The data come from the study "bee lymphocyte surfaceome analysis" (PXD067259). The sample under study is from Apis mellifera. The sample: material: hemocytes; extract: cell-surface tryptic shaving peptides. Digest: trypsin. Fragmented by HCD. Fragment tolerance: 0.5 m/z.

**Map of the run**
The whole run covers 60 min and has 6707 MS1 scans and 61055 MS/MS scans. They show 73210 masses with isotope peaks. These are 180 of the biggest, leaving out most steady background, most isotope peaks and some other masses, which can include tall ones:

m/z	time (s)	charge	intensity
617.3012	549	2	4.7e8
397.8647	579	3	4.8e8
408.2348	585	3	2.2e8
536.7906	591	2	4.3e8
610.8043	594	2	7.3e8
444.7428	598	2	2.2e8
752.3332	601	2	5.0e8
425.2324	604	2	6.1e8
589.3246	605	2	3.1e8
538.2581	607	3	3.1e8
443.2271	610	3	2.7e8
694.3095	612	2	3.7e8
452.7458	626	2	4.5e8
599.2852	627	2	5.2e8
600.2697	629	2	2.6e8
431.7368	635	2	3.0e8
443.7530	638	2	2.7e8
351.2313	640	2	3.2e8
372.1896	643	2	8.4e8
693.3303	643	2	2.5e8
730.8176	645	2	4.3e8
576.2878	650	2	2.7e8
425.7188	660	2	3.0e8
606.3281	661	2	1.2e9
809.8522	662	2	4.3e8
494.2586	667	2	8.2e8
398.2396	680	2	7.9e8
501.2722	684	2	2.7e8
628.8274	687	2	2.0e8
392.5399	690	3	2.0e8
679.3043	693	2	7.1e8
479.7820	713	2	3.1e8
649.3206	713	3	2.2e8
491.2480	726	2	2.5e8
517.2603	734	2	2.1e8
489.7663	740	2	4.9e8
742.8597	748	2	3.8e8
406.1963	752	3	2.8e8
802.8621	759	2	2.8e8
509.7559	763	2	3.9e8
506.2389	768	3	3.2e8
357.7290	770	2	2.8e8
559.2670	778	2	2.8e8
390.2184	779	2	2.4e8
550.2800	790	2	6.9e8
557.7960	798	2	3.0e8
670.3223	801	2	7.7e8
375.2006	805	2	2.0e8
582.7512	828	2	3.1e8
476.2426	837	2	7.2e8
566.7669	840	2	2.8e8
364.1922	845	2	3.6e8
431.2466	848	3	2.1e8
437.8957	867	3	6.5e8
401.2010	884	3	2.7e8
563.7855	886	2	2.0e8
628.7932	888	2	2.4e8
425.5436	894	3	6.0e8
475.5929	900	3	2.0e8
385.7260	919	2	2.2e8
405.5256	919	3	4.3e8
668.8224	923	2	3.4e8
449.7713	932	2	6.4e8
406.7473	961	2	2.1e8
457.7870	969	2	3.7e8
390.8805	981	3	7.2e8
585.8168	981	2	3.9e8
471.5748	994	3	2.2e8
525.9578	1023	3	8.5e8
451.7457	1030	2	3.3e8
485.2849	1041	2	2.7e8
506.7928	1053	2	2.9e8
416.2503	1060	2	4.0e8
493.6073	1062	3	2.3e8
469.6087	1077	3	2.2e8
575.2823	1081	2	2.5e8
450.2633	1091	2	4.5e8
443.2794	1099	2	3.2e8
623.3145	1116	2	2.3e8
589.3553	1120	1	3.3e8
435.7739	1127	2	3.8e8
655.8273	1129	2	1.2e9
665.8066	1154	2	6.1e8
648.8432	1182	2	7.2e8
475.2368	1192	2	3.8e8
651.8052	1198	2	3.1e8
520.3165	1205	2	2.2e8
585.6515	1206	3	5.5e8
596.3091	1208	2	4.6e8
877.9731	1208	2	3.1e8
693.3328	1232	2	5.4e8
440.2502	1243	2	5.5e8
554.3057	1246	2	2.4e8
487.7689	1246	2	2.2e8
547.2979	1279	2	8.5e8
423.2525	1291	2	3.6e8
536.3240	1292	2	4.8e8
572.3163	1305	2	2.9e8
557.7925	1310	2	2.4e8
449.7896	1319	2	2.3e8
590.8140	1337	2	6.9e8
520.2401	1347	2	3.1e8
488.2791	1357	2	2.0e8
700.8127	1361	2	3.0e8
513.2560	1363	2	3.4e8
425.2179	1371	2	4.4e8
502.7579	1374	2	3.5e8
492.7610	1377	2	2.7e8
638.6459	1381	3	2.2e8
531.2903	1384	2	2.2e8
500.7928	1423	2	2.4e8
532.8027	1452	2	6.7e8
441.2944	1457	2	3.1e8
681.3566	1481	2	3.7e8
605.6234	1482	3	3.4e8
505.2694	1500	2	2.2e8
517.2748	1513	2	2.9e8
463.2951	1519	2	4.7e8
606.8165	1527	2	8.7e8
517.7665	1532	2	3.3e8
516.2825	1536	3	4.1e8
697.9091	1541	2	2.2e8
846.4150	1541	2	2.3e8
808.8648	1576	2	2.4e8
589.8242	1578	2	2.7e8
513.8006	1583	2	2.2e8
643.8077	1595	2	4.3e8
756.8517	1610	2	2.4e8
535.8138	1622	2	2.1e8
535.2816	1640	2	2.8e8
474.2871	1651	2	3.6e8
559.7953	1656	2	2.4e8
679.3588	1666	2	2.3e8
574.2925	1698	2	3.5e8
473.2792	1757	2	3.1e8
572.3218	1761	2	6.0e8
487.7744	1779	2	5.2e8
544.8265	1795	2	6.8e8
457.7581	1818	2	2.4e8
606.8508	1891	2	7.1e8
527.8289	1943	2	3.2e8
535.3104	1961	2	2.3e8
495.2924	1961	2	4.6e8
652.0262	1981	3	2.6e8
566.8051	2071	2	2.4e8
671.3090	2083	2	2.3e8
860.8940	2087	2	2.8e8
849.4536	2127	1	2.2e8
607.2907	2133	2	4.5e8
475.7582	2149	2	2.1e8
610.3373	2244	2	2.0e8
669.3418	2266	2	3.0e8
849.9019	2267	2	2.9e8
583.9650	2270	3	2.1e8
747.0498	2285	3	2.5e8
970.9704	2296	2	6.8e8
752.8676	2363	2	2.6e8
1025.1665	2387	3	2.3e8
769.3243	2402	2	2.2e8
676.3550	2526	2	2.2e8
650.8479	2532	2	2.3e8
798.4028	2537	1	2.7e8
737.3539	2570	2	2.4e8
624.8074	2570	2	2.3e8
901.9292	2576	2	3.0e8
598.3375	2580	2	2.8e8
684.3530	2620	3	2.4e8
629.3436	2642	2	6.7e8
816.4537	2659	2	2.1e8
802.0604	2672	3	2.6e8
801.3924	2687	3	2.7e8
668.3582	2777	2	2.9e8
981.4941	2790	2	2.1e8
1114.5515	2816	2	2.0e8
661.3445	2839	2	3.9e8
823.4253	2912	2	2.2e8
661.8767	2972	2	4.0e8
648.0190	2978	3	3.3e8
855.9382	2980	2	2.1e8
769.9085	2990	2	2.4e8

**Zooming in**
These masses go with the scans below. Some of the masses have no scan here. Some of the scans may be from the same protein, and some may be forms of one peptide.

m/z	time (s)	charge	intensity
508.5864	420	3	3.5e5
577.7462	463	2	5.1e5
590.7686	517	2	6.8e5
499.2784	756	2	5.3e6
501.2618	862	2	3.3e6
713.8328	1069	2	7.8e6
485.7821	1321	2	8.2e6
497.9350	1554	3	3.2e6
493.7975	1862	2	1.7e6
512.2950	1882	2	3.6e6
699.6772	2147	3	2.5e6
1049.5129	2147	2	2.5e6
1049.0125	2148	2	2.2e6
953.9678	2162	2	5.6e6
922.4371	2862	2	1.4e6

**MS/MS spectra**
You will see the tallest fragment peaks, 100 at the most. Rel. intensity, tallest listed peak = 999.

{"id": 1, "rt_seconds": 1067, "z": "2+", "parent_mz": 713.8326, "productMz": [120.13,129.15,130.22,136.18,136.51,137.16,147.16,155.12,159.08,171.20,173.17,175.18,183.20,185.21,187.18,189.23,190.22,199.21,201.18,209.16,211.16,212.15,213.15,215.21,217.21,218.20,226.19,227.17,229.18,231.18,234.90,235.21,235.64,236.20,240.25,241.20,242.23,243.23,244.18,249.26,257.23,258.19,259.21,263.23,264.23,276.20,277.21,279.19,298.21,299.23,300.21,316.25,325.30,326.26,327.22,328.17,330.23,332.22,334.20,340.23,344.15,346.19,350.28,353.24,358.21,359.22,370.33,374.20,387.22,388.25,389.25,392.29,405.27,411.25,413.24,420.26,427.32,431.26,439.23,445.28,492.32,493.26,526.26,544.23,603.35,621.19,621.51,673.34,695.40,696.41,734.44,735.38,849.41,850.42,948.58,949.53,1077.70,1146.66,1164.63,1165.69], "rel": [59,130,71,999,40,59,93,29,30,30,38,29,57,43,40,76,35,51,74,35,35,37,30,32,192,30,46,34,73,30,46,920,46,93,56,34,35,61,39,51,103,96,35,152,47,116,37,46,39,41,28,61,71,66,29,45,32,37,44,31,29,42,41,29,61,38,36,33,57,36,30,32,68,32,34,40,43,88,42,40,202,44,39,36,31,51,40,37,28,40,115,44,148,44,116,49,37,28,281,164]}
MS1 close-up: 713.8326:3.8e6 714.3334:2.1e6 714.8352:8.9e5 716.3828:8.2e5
ID: YVSEVDLESEEK (99%)
From: Rab proteins geranylgeranyltransferase component A (Rep, A0A7M6UEI9)
Explained peaks: y1-H2O+ 129.15, y1+ 147.16, a2+ 235.21, b2+ 263.23, y2+ 276.20, b3-H2O+ 332.22, b3+ 350.28, y3-H2O+ 387.22, y3+ 405.27, y4+ 492.32, y4+ isotope 493.26, y5-H2O+ 603.35, y6+ 734.44, y6+ isotope 735.38, y7+ 849.41, y7+ isotope 850.42, y8+ 948.58, y8+ isotope 949.53, y10-H2O+ 1146.66, y10+ 1164.63, y10+ isotope 1165.69

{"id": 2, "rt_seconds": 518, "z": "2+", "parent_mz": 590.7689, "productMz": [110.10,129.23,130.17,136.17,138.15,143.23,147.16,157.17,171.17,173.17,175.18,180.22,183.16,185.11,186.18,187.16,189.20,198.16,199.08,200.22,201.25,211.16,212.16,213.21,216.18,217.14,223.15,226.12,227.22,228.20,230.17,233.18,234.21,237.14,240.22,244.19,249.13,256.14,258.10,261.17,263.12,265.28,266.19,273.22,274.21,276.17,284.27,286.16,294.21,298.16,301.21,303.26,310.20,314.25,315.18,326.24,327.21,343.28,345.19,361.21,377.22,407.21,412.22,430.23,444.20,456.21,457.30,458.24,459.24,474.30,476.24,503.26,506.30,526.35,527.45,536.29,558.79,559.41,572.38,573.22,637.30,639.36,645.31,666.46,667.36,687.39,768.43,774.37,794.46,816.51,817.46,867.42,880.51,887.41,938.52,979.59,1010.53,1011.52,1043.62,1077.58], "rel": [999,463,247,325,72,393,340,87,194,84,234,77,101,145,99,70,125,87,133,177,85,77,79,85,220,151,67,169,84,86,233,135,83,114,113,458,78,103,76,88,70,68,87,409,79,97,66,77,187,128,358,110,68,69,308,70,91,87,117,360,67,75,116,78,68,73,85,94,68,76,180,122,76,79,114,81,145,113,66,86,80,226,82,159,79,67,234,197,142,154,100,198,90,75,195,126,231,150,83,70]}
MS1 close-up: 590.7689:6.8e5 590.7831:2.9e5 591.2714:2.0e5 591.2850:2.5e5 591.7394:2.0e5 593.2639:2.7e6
ID: HYETNELM[Oxidation]K (99%)
From: Small ribosomal subunit protein mS33 (725620, A0A7M7GB13)
Explained peaks: y1-H2O+ 129.23, immonium Y 136.17, y1+ 147.16, a2+ 273.22, y2-H2O+ 276.17, y2+ 294.21, b2+ 301.21, y3+ 407.21, b3-H2O+ 412.22, b3+ 430.23, y4+ 536.29, b5+ 645.31, b6+ 774.37, y7+ 880.51, b7+ 887.41, y8+ 1043.62

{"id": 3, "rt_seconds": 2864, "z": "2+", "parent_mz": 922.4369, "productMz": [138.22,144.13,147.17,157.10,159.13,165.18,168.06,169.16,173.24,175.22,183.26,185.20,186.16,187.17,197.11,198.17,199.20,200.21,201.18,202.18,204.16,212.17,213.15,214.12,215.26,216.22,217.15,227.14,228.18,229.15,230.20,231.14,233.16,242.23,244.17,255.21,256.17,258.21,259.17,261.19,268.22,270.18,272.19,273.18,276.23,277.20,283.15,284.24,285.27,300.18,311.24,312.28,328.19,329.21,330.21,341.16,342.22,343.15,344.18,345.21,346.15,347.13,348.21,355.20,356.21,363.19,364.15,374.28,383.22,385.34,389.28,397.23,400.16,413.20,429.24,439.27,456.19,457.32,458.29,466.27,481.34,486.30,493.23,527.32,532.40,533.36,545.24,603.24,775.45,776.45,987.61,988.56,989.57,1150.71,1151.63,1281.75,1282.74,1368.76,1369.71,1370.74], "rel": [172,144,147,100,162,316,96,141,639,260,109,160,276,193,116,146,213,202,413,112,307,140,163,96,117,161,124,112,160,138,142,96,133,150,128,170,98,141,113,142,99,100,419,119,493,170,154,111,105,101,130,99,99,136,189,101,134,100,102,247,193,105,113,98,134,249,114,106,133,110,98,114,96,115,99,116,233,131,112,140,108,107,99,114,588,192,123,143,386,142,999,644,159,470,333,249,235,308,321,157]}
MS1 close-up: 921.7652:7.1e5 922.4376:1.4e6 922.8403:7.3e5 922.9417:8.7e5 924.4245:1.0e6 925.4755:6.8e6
ID: SIFQSMYPDQDFLPR (99%)
From: Rab proteins geranylgeranyltransferase component A (Rep, A0A7M6UEI9)
Explained peaks: a2+ 173.24, y1+ 175.22, b2-H2O+ 183.26, b2+ 201.18, y2-NH3+ 255.21, y2+ 272.19, b3-H2O+ 330.21, b3+ 348.21, y3+ 385.34, y4+ 532.40, y4+ isotope 533.36, y6+ 775.45, y6+ isotope 776.45, y8+ 987.61, y8+ isotope 988.56, y9+ 1150.71, y9+ isotope 1151.63, y10+ 1281.75, y10+ isotope 1282.74, y11+ 1368.76, y11+ isotope 1369.71

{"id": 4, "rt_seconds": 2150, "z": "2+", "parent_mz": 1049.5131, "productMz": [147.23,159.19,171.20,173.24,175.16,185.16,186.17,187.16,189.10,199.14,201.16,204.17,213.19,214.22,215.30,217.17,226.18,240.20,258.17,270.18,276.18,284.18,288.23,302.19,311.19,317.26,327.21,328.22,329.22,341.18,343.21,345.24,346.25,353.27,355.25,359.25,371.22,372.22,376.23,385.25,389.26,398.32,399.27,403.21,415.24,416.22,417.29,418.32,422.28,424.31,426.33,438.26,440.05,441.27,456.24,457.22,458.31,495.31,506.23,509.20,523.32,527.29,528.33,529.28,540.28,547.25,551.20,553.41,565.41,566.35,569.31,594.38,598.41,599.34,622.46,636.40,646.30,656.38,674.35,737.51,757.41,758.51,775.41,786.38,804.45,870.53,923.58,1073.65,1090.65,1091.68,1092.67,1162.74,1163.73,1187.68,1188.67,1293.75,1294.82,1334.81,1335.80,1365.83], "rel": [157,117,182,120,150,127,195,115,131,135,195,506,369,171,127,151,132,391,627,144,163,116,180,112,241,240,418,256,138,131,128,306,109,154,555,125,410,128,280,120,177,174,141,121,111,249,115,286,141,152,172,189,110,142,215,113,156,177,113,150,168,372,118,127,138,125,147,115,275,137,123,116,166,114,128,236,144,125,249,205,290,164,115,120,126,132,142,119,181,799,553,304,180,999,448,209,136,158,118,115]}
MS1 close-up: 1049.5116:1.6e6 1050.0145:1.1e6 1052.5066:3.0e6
ID: STSLSEQAMAPAGETAFTIGK as its M+1 isotope (99%)
From: Growth hormone-inducible transmembrane protein (409189, A0A7M7H4Y9)
Explained peaks: y1+ 147.23, b2-H2O+ 171.20, y2-H2O+ 186.17, b2+ 189.10, y2+ 204.17, b3-H2O+ 258.17, b3+ 276.18, y3+ 317.26, b4-H2O+ 371.22, b4-H2O+ isotope 372.22, b4+ 389.26, y4+ 418.32, b5-H2O+ 458.31, y5+ 565.41, y5+ isotope 566.35, y6+ 636.40, y7+ 737.51, b8-H2O+ 786.38, b8+ 804.45, y9+ 923.58, y11-H2O+ 1073.65, y11+ 1091.68, y11+ isotope 1092.67, y12+ 1162.74, y12+ isotope 1163.73, y13+ 1293.75, y13+ isotope 1294.82

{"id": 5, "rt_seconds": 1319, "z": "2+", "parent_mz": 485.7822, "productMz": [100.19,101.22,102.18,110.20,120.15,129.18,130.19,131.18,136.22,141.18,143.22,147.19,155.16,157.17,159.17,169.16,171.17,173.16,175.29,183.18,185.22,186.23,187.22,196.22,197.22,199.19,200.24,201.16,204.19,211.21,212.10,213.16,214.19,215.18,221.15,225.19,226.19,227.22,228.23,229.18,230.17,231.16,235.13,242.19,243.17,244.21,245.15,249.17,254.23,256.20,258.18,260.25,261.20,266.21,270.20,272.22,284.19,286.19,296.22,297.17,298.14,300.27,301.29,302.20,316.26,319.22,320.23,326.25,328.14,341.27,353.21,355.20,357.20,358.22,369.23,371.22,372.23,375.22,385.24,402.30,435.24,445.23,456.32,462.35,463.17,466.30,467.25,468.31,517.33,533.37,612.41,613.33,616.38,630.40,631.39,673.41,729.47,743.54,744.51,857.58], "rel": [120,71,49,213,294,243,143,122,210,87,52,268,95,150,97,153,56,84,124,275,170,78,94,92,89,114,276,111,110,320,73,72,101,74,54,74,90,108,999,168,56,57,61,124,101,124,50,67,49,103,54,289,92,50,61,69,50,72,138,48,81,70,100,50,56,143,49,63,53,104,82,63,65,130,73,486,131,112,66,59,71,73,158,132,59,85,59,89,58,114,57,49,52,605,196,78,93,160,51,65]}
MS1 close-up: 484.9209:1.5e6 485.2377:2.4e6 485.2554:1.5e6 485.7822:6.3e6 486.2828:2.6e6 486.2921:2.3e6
ID: LNLPASDIK (99%)
From: Rab proteins geranylgeranyltransferase component A (Rep, A0A7M6UEI9)
Explained peaks: y1-H2O+ 129.18, y1+ 147.19, a2+ 200.24, b2-NH3+ 211.21, b2+ 228.23, y2+ 260.25, b3+ 341.27, y3-NH3+ 358.22, y3+ 375.22, y4+ 462.35, y5+ 533.37, y6-H2O+ 612.41, y6+ 630.40, y6+ isotope 631.39, y7+ 743.54, y7+ isotope 744.51, y8+ 857.58

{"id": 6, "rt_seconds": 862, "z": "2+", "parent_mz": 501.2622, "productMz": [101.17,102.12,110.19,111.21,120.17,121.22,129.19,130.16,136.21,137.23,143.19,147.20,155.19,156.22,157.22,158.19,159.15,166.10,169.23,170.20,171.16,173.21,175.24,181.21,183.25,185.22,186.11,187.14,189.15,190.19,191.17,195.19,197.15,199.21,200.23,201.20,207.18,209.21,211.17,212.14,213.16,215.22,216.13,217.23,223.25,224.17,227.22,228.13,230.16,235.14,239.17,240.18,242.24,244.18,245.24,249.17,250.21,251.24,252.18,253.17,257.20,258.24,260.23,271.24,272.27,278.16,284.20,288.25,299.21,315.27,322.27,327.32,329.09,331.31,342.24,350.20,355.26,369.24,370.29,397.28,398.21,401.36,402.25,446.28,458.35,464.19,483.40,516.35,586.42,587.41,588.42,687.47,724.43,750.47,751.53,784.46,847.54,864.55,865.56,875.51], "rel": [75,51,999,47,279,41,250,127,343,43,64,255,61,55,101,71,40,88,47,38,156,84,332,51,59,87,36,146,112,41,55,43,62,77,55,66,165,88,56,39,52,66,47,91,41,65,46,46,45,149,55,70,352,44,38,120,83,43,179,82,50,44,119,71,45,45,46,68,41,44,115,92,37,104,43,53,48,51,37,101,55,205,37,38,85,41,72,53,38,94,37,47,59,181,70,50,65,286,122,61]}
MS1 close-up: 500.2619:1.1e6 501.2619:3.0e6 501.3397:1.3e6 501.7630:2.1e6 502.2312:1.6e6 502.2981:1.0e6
ID: HNYADIIR (99%)
From: tRNA (cytosine(34)-C(5))-methyltransferase (411579, A0A7M7IFD0)
Explained peaks: immonium Y 136.21, y1-H2O+ 157.22, y1+ 175.24, a2+ 224.17, b2-NH3+ 235.14, b2+ 252.18, y2-NH3+ 271.24, y2+ 288.25, b3-H2O+ 397.28, y3+ 401.36, y3+ isotope 402.25, y4+ 516.35, y5+ 587.41, y5+ isotope 588.42, y6+ 750.47, y6+ isotope 751.53, y7-NH3+ 847.54, y7+ 864.55, y7+ isotope 865.56

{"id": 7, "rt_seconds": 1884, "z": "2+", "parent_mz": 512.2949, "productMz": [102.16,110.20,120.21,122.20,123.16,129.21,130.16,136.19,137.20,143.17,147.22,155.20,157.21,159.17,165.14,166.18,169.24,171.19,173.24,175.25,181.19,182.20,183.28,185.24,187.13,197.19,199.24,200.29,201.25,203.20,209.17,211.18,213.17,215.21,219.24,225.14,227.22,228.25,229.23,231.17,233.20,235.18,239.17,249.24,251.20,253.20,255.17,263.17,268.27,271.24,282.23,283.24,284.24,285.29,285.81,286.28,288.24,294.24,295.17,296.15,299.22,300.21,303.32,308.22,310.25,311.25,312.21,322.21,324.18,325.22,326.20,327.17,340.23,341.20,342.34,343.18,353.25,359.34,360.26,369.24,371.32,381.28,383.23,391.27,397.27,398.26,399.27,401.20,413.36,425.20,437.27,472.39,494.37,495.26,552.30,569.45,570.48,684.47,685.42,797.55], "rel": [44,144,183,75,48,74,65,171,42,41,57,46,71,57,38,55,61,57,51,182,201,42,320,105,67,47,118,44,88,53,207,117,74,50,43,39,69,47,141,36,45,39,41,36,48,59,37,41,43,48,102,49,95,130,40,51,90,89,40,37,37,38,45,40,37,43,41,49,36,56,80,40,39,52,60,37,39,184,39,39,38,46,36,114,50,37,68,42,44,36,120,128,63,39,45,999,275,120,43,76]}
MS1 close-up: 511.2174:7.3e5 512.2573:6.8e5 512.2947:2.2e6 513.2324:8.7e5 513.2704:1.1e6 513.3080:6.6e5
ID: EPLDPLAIR (99%)
From: Rab proteins geranylgeranyltransferase component A (Rep, A0A7M6UEI9)
Explained peaks: a1+ 102.16, y1-H2O+ 157.21, y1+ 175.25, a2+ 199.24, b2-H2O+ 209.17, b2+ 227.22, y2-NH3+ 271.24, y5++ 285.29, y2+ 288.24, b3-H2O+ 322.21, b3+ 340.23, y3+ 359.34, y3+ isotope 360.26, b4-H2O+ 437.27, y4+ 472.39, b5+ 552.30, y5+ 569.45, y5+ isotope 570.48, y6+ 684.47, y6+ isotope 685.42, y7+ 797.55

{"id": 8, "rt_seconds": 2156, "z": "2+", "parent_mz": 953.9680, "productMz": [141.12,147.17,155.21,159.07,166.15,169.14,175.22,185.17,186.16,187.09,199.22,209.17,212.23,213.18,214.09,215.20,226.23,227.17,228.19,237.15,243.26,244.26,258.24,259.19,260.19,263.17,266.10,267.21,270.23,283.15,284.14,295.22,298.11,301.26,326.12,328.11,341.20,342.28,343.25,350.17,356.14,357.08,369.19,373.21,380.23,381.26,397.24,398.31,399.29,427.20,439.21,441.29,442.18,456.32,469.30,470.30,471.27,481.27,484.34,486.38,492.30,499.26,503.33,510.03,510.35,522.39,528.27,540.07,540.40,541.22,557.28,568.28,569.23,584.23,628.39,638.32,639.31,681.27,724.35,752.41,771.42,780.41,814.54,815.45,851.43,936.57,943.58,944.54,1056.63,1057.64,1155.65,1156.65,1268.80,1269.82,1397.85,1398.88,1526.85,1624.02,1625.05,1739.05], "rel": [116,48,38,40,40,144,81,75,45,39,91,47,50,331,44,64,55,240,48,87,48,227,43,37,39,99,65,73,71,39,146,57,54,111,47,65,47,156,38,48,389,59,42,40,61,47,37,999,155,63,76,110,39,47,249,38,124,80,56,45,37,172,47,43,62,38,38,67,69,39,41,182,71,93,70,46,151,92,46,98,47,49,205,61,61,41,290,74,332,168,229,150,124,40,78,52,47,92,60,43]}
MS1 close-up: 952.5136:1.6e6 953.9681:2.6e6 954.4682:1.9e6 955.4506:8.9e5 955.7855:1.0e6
ID: APDPEEIVLEGEETPGPK (99%)
From: Rab proteins geranylgeranyltransferase component A (Rep, A0A7M6UEI9)
Explained peaks: a2+ 141.12, y1+ 147.17, b2+ 169.14, y2-H2O+ 226.23, y2-NH3+ 227.17, y2+ 244.26, b3-H2O+ 266.10, y3-H2O+ 283.15, b3+ 284.14, y3+ 301.26, y4-H2O+ 380.23, y4+ 398.31, y4+ isotope 399.29, y5-H2O+ 481.27, b5-H2O+ 492.30, y5+ 499.26, b5+ 510.35, y6+ 628.39, b6+ 639.31, a7+ 724.35, b7+ 752.41, y8+ 814.54, y8+ isotope 815.45, b8+ 851.43, a9+ 936.57, y9+ 943.58, y9+ isotope 944.54, y10+ 1056.63, y10+ isotope 1057.64, y11+ 1155.65, y11+ isotope 1156.65, y12+ 1268.80, y12+ isotope 1269.82, y13+ 1397.85, y13+ isotope 1398.88, y14+ 1526.85, y15+ 1624.02, y15+ isotope 1625.05

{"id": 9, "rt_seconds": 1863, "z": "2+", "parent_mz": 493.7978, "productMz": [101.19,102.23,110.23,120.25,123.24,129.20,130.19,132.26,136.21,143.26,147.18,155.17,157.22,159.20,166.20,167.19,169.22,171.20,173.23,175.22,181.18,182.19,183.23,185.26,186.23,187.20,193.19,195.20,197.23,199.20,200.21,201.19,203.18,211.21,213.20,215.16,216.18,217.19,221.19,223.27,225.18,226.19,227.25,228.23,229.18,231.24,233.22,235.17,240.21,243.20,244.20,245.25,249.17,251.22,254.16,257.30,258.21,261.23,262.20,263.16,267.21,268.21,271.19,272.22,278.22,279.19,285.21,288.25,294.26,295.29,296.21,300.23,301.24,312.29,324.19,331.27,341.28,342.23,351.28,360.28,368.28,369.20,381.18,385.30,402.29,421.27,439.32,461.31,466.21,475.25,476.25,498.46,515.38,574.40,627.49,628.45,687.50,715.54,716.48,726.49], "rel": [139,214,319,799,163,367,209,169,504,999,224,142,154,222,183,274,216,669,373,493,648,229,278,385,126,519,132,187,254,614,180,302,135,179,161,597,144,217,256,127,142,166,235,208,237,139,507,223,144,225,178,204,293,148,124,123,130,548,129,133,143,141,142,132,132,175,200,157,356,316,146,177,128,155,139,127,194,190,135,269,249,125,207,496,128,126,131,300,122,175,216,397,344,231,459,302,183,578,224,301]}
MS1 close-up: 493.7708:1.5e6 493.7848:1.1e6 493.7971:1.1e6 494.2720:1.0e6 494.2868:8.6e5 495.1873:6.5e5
ID: GLELLTVGGK (99%)
From: tRNA (cytosine(34)-C(5))-methyltransferase (411579, A0A7M7IFD0)
Explained peaks: y1-H2O+ 129.20, a2+ 143.26, y1+ 147.18, b2+ 171.20, y3-H2O+ 243.20, y3+ 261.23, b3+ 300.23, y4+ 360.28, y5+ 461.31, y6+ 574.40, b6+ 627.49, y7+ 687.50, b7+ 726.49

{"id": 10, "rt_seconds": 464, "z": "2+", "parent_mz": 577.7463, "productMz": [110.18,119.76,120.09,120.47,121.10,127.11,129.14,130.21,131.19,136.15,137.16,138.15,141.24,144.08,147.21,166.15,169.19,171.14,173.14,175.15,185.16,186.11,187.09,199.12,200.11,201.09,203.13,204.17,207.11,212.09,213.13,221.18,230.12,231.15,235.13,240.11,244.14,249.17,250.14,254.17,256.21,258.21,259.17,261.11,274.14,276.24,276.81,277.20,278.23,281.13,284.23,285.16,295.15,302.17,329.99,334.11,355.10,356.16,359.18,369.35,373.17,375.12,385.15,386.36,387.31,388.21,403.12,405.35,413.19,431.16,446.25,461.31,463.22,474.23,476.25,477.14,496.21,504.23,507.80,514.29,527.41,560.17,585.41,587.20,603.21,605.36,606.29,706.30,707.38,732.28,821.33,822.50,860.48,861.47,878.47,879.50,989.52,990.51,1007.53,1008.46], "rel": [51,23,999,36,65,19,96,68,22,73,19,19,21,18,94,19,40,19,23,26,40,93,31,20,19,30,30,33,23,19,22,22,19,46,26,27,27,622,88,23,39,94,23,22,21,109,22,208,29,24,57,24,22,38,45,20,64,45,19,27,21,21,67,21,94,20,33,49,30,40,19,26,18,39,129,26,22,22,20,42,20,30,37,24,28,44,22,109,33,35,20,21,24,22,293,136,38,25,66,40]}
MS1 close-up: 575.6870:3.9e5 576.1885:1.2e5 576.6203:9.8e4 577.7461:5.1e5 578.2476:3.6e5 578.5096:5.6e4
ID: FEGDTEAEEK (99%)
From: Rab proteins geranylgeranyltransferase component A (Rep, A0A7M6UEI9)
Explained peaks: y1-H2O+ 129.14, y1+ 147.21, a2+ 249.17, y2-H2O+ 258.21, y2+ 276.24, b2+ 277.20, y3-H2O+ 387.31, y3+ 405.35, y4+ 476.25, y4+ isotope 477.14, y5+ 605.36, y5+ isotope 606.29, y6+ 706.30, y6+ isotope 707.38, b7-H2O+ 732.28, y8-H2O+ 860.48, y8+ 878.47, y9-H2O+ 989.52, y9+ 1007.53

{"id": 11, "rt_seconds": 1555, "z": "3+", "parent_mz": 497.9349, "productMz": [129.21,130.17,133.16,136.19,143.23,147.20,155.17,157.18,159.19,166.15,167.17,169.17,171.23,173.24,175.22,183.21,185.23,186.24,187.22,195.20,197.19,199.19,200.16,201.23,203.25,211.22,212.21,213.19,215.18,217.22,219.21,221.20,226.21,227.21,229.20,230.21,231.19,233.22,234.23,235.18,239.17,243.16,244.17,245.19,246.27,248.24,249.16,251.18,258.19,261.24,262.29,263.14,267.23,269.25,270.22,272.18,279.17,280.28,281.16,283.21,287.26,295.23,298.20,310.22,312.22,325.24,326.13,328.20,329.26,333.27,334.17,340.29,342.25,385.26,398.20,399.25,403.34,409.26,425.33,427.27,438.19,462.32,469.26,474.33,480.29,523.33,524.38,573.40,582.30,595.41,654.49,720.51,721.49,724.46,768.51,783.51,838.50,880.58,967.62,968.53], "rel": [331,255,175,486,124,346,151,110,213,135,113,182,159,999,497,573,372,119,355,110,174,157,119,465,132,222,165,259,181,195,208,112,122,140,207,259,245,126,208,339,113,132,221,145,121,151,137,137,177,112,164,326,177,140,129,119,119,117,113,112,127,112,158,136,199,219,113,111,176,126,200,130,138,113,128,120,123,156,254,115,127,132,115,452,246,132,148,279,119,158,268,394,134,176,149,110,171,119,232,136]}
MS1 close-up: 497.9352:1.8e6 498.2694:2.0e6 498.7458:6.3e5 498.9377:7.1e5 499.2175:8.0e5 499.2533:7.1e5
ID: SLNPIENEAVLHR (99%)
From: tRNA (cytosine(34)-C(5))-methyltransferase (411579, A0A7M7IFD0)
Explained peaks: a2+ 173.24, y1+ 175.22, b2-H2O+ 183.21, b2+ 201.23, a3+ 287.26, y2-NH3+ 295.23, b3-NH3+ or y5++ 298.20, y2+ 312.22, y3+ 425.33, y4+ 524.38, y5+ 595.41, b6+ 654.49, y6+ 724.46, b7+ 768.51, y7+ 838.50, y8+ 967.62

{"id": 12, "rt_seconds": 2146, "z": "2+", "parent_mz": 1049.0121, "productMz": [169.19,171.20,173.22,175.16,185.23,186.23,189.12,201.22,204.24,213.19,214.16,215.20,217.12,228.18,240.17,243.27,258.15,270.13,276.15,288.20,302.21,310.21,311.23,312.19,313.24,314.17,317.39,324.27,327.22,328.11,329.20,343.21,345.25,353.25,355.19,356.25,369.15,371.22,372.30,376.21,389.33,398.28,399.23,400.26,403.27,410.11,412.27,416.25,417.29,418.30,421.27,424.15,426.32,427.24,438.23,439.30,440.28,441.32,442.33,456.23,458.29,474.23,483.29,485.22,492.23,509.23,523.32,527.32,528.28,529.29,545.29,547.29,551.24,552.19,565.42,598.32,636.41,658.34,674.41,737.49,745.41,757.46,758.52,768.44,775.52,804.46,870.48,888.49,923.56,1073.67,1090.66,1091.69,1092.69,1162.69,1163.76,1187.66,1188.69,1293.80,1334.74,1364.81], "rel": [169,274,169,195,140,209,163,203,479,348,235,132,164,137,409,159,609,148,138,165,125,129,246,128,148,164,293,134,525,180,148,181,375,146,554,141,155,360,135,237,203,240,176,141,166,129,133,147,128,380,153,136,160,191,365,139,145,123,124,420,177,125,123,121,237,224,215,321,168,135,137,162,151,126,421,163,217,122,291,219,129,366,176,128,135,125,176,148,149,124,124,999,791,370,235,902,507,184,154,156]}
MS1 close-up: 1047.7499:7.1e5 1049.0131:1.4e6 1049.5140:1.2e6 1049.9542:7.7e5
ID: STSLSEQAMAPAGETAFTIGK (99%)
From: Growth hormone-inducible transmembrane protein (409189, A0A7M7H4Y9)
Explained peaks: b2-H2O+ 171.20, y2-H2O+ 186.23, b2+ 189.12, y2+ 204.24, b3-H2O+ 258.15, b3+ 276.15, y3+ 317.39, b4-H2O+ 371.22, b4+ 389.33, y4+ 418.30, b5-H2O+ 458.29, y5+ 565.42, y6+ 636.41, y7+ 737.49, b8+ 804.46, y9+ 923.56, y11-H2O+ 1073.67, y11+ 1091.69, y11+ isotope 1092.69, y12+ 1162.69, y12+ isotope 1163.76, y13+ 1293.80, y14+ 1364.81

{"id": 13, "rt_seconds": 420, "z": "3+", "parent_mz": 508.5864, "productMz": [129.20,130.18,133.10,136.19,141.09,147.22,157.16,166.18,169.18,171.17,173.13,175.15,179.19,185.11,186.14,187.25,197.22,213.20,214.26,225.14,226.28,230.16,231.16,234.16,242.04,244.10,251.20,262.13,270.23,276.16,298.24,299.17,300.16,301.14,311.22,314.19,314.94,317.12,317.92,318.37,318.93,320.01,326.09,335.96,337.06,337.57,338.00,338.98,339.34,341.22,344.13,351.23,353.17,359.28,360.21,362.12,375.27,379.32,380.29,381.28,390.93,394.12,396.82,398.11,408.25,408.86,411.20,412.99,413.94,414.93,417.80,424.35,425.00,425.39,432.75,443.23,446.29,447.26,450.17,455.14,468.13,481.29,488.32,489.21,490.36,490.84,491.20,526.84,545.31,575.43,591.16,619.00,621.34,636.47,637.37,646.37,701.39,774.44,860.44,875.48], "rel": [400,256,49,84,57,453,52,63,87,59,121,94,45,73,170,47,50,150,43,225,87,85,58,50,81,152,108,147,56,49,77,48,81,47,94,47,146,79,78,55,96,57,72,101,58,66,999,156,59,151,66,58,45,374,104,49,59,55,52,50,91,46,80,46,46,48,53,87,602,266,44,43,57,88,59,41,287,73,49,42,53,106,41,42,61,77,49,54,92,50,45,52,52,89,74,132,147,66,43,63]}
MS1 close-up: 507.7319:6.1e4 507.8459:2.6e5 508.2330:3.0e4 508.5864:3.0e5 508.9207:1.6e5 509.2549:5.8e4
ID: SSIHSHTQTVSPDK (99%)
From: Rab proteins geranylgeranyltransferase component A (Rep, A0A7M6UEI9)
Explained peaks: y1-H2O+ 129.20, y1+ 147.22, b2-H2O+ 157.16, b2+ 175.15, b4++ 213.20, y2+ 262.13, b3-H2O+ 270.23, y3-H2O+ 341.22, y3+ 359.28, y3+ isotope 360.21, y11+++ 412.99, b4+ 425.39, y4+ 446.29, y4+ isotope 447.26, b9-H2O++ 481.29, y5+ 545.31, y6+ 646.37, y7+ 774.44, y8+ 875.48

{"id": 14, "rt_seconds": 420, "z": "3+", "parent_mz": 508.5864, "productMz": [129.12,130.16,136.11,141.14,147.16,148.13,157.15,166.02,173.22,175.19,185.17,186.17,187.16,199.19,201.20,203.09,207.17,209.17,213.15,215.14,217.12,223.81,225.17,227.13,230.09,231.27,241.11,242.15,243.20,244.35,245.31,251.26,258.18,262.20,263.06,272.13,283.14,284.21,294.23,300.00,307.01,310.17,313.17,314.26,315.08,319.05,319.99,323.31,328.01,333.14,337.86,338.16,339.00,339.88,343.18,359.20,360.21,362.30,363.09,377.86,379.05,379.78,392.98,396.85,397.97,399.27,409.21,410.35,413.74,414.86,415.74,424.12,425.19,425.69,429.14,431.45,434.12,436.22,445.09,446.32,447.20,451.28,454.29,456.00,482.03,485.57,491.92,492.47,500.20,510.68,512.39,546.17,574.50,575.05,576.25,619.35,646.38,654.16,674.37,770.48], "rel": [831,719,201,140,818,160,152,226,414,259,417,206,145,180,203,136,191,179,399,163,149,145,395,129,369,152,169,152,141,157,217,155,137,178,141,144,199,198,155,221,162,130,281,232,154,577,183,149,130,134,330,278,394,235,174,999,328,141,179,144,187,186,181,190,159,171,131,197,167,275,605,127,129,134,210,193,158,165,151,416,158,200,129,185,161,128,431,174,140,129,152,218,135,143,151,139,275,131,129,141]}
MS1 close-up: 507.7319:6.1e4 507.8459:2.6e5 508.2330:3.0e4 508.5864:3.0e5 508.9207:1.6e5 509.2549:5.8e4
The same precursor as scan 13 and at about the same time. Shared peaks include that scan's b2+, b4+, b4++, y1+, y2+, y3+, y4+ and y6+.
ID: SSIHSHTQTVSPDK (98%)
From: Rab proteins geranylgeranyltransferase component A (Rep, A0A7M6UEI9)
Explained peaks: y1-H2O+ 129.12, y1+ 147.16, b2+ 175.19, b4++ 213.15, y2+ 262.20, y3+ 359.20, y3+ isotope 360.21, b4+ 425.19, y4+ 446.32, y4+ isotope 447.20, y6+ 646.38

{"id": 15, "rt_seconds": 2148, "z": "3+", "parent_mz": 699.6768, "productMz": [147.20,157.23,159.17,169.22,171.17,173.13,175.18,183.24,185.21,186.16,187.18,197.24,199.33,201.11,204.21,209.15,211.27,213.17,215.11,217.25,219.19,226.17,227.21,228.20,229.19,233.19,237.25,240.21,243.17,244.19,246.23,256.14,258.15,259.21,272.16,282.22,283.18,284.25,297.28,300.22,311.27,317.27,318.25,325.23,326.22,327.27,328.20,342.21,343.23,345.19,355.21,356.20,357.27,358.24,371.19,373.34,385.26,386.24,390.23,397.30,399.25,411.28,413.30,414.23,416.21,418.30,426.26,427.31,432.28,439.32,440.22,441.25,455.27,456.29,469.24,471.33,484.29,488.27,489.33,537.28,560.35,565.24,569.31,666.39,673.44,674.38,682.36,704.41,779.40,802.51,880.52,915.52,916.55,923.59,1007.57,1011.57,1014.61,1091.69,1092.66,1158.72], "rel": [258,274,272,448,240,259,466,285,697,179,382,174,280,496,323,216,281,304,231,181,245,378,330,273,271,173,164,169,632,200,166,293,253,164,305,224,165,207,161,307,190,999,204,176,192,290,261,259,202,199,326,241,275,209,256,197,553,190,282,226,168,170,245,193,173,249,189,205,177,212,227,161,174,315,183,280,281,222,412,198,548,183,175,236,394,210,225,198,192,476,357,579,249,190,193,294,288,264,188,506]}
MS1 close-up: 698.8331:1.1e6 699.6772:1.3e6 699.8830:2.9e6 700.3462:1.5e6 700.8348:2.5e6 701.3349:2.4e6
Same neutral mass as scan 12, in a different charge state and at about the same time. Shared peaks include scan 12's y2+, y3+, y4+, y5+, y9+ and y11+.
ID: STSLSEQAMAPAGETAFTIGK (90%)
From: Growth hormone-inducible transmembrane protein (409189, A0A7M7H4Y9)
Explained peaks: y1+ 147.20, b2-H2O+ 171.17, y2+ 204.21, b3-H2O+ 258.15, y3+ 317.27, b4-H2O+ 371.19, y4+ 418.30, y5+ 565.24, y9+ 923.59, y11+ 1091.69, y11+ isotope 1092.66

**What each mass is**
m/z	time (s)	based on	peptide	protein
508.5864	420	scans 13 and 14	SSIHSHTQTVSPDK	Rep
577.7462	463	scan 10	FEGDTEAEEK	Rep
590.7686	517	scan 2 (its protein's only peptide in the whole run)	HYETNELM[Oxidation]K	Small ribosomal subunit protein mS33 (A0A7M7GB13) (rests on one peptide)
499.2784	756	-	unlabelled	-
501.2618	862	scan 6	HNYADIIR	tRNA (cytosine(34)-C(5))-methyltransferase (A0A7M7IFD0)
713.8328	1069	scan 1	YVSEVDLESEEK	Rep
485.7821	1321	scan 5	LNLPASDIK	Rep
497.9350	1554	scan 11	SLNPIENEAVLHR	tRNA (cytosine(34)-C(5))-methyltransferase (A0A7M7IFD0)
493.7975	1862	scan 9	GLELLTVGGK	tRNA (cytosine(34)-C(5))-methyltransferase (A0A7M7IFD0)
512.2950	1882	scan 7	EPLDPLAIR	Rep
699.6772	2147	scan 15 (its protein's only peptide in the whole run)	STSLSEQAMAPAGETAFTIGK	Growth hormone-inducible transmembrane protein (A0A7M7H4Y9) (rests on one peptide)
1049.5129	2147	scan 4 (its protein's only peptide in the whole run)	STSLSEQAMAPAGETAFTIGK as its M+1 isotope	Growth hormone-inducible transmembrane protein (A0A7M7H4Y9) (rests on one peptide)
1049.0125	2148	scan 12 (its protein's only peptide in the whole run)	STSLSEQAMAPAGETAFTIGK	Growth hormone-inducible transmembrane protein (A0A7M7H4Y9) (rests on one peptide)
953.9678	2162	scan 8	APDPEEIVLEGEETPGPK	Rep
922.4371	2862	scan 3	SIFQSMYPDQDFLPR	Rep

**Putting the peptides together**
- Scans 1, 3, 5, 7, 8, 10, 13 and 14: 7 peptides of Rab proteins geranylgeranyltransferase component A (Rep, A0A7M6UEI9). These scans cover residues 71-82, 457-479, 507-515 and 545-587 of its 597 residues.
- Scans 6, 9 and 11: 3 peptides of tRNA (cytosine(34)-C(5))-methyltransferase (411579, A0A7M7IFD0). These scans cover residues 33-40, 310-319 and 326-338 of its 740 residues.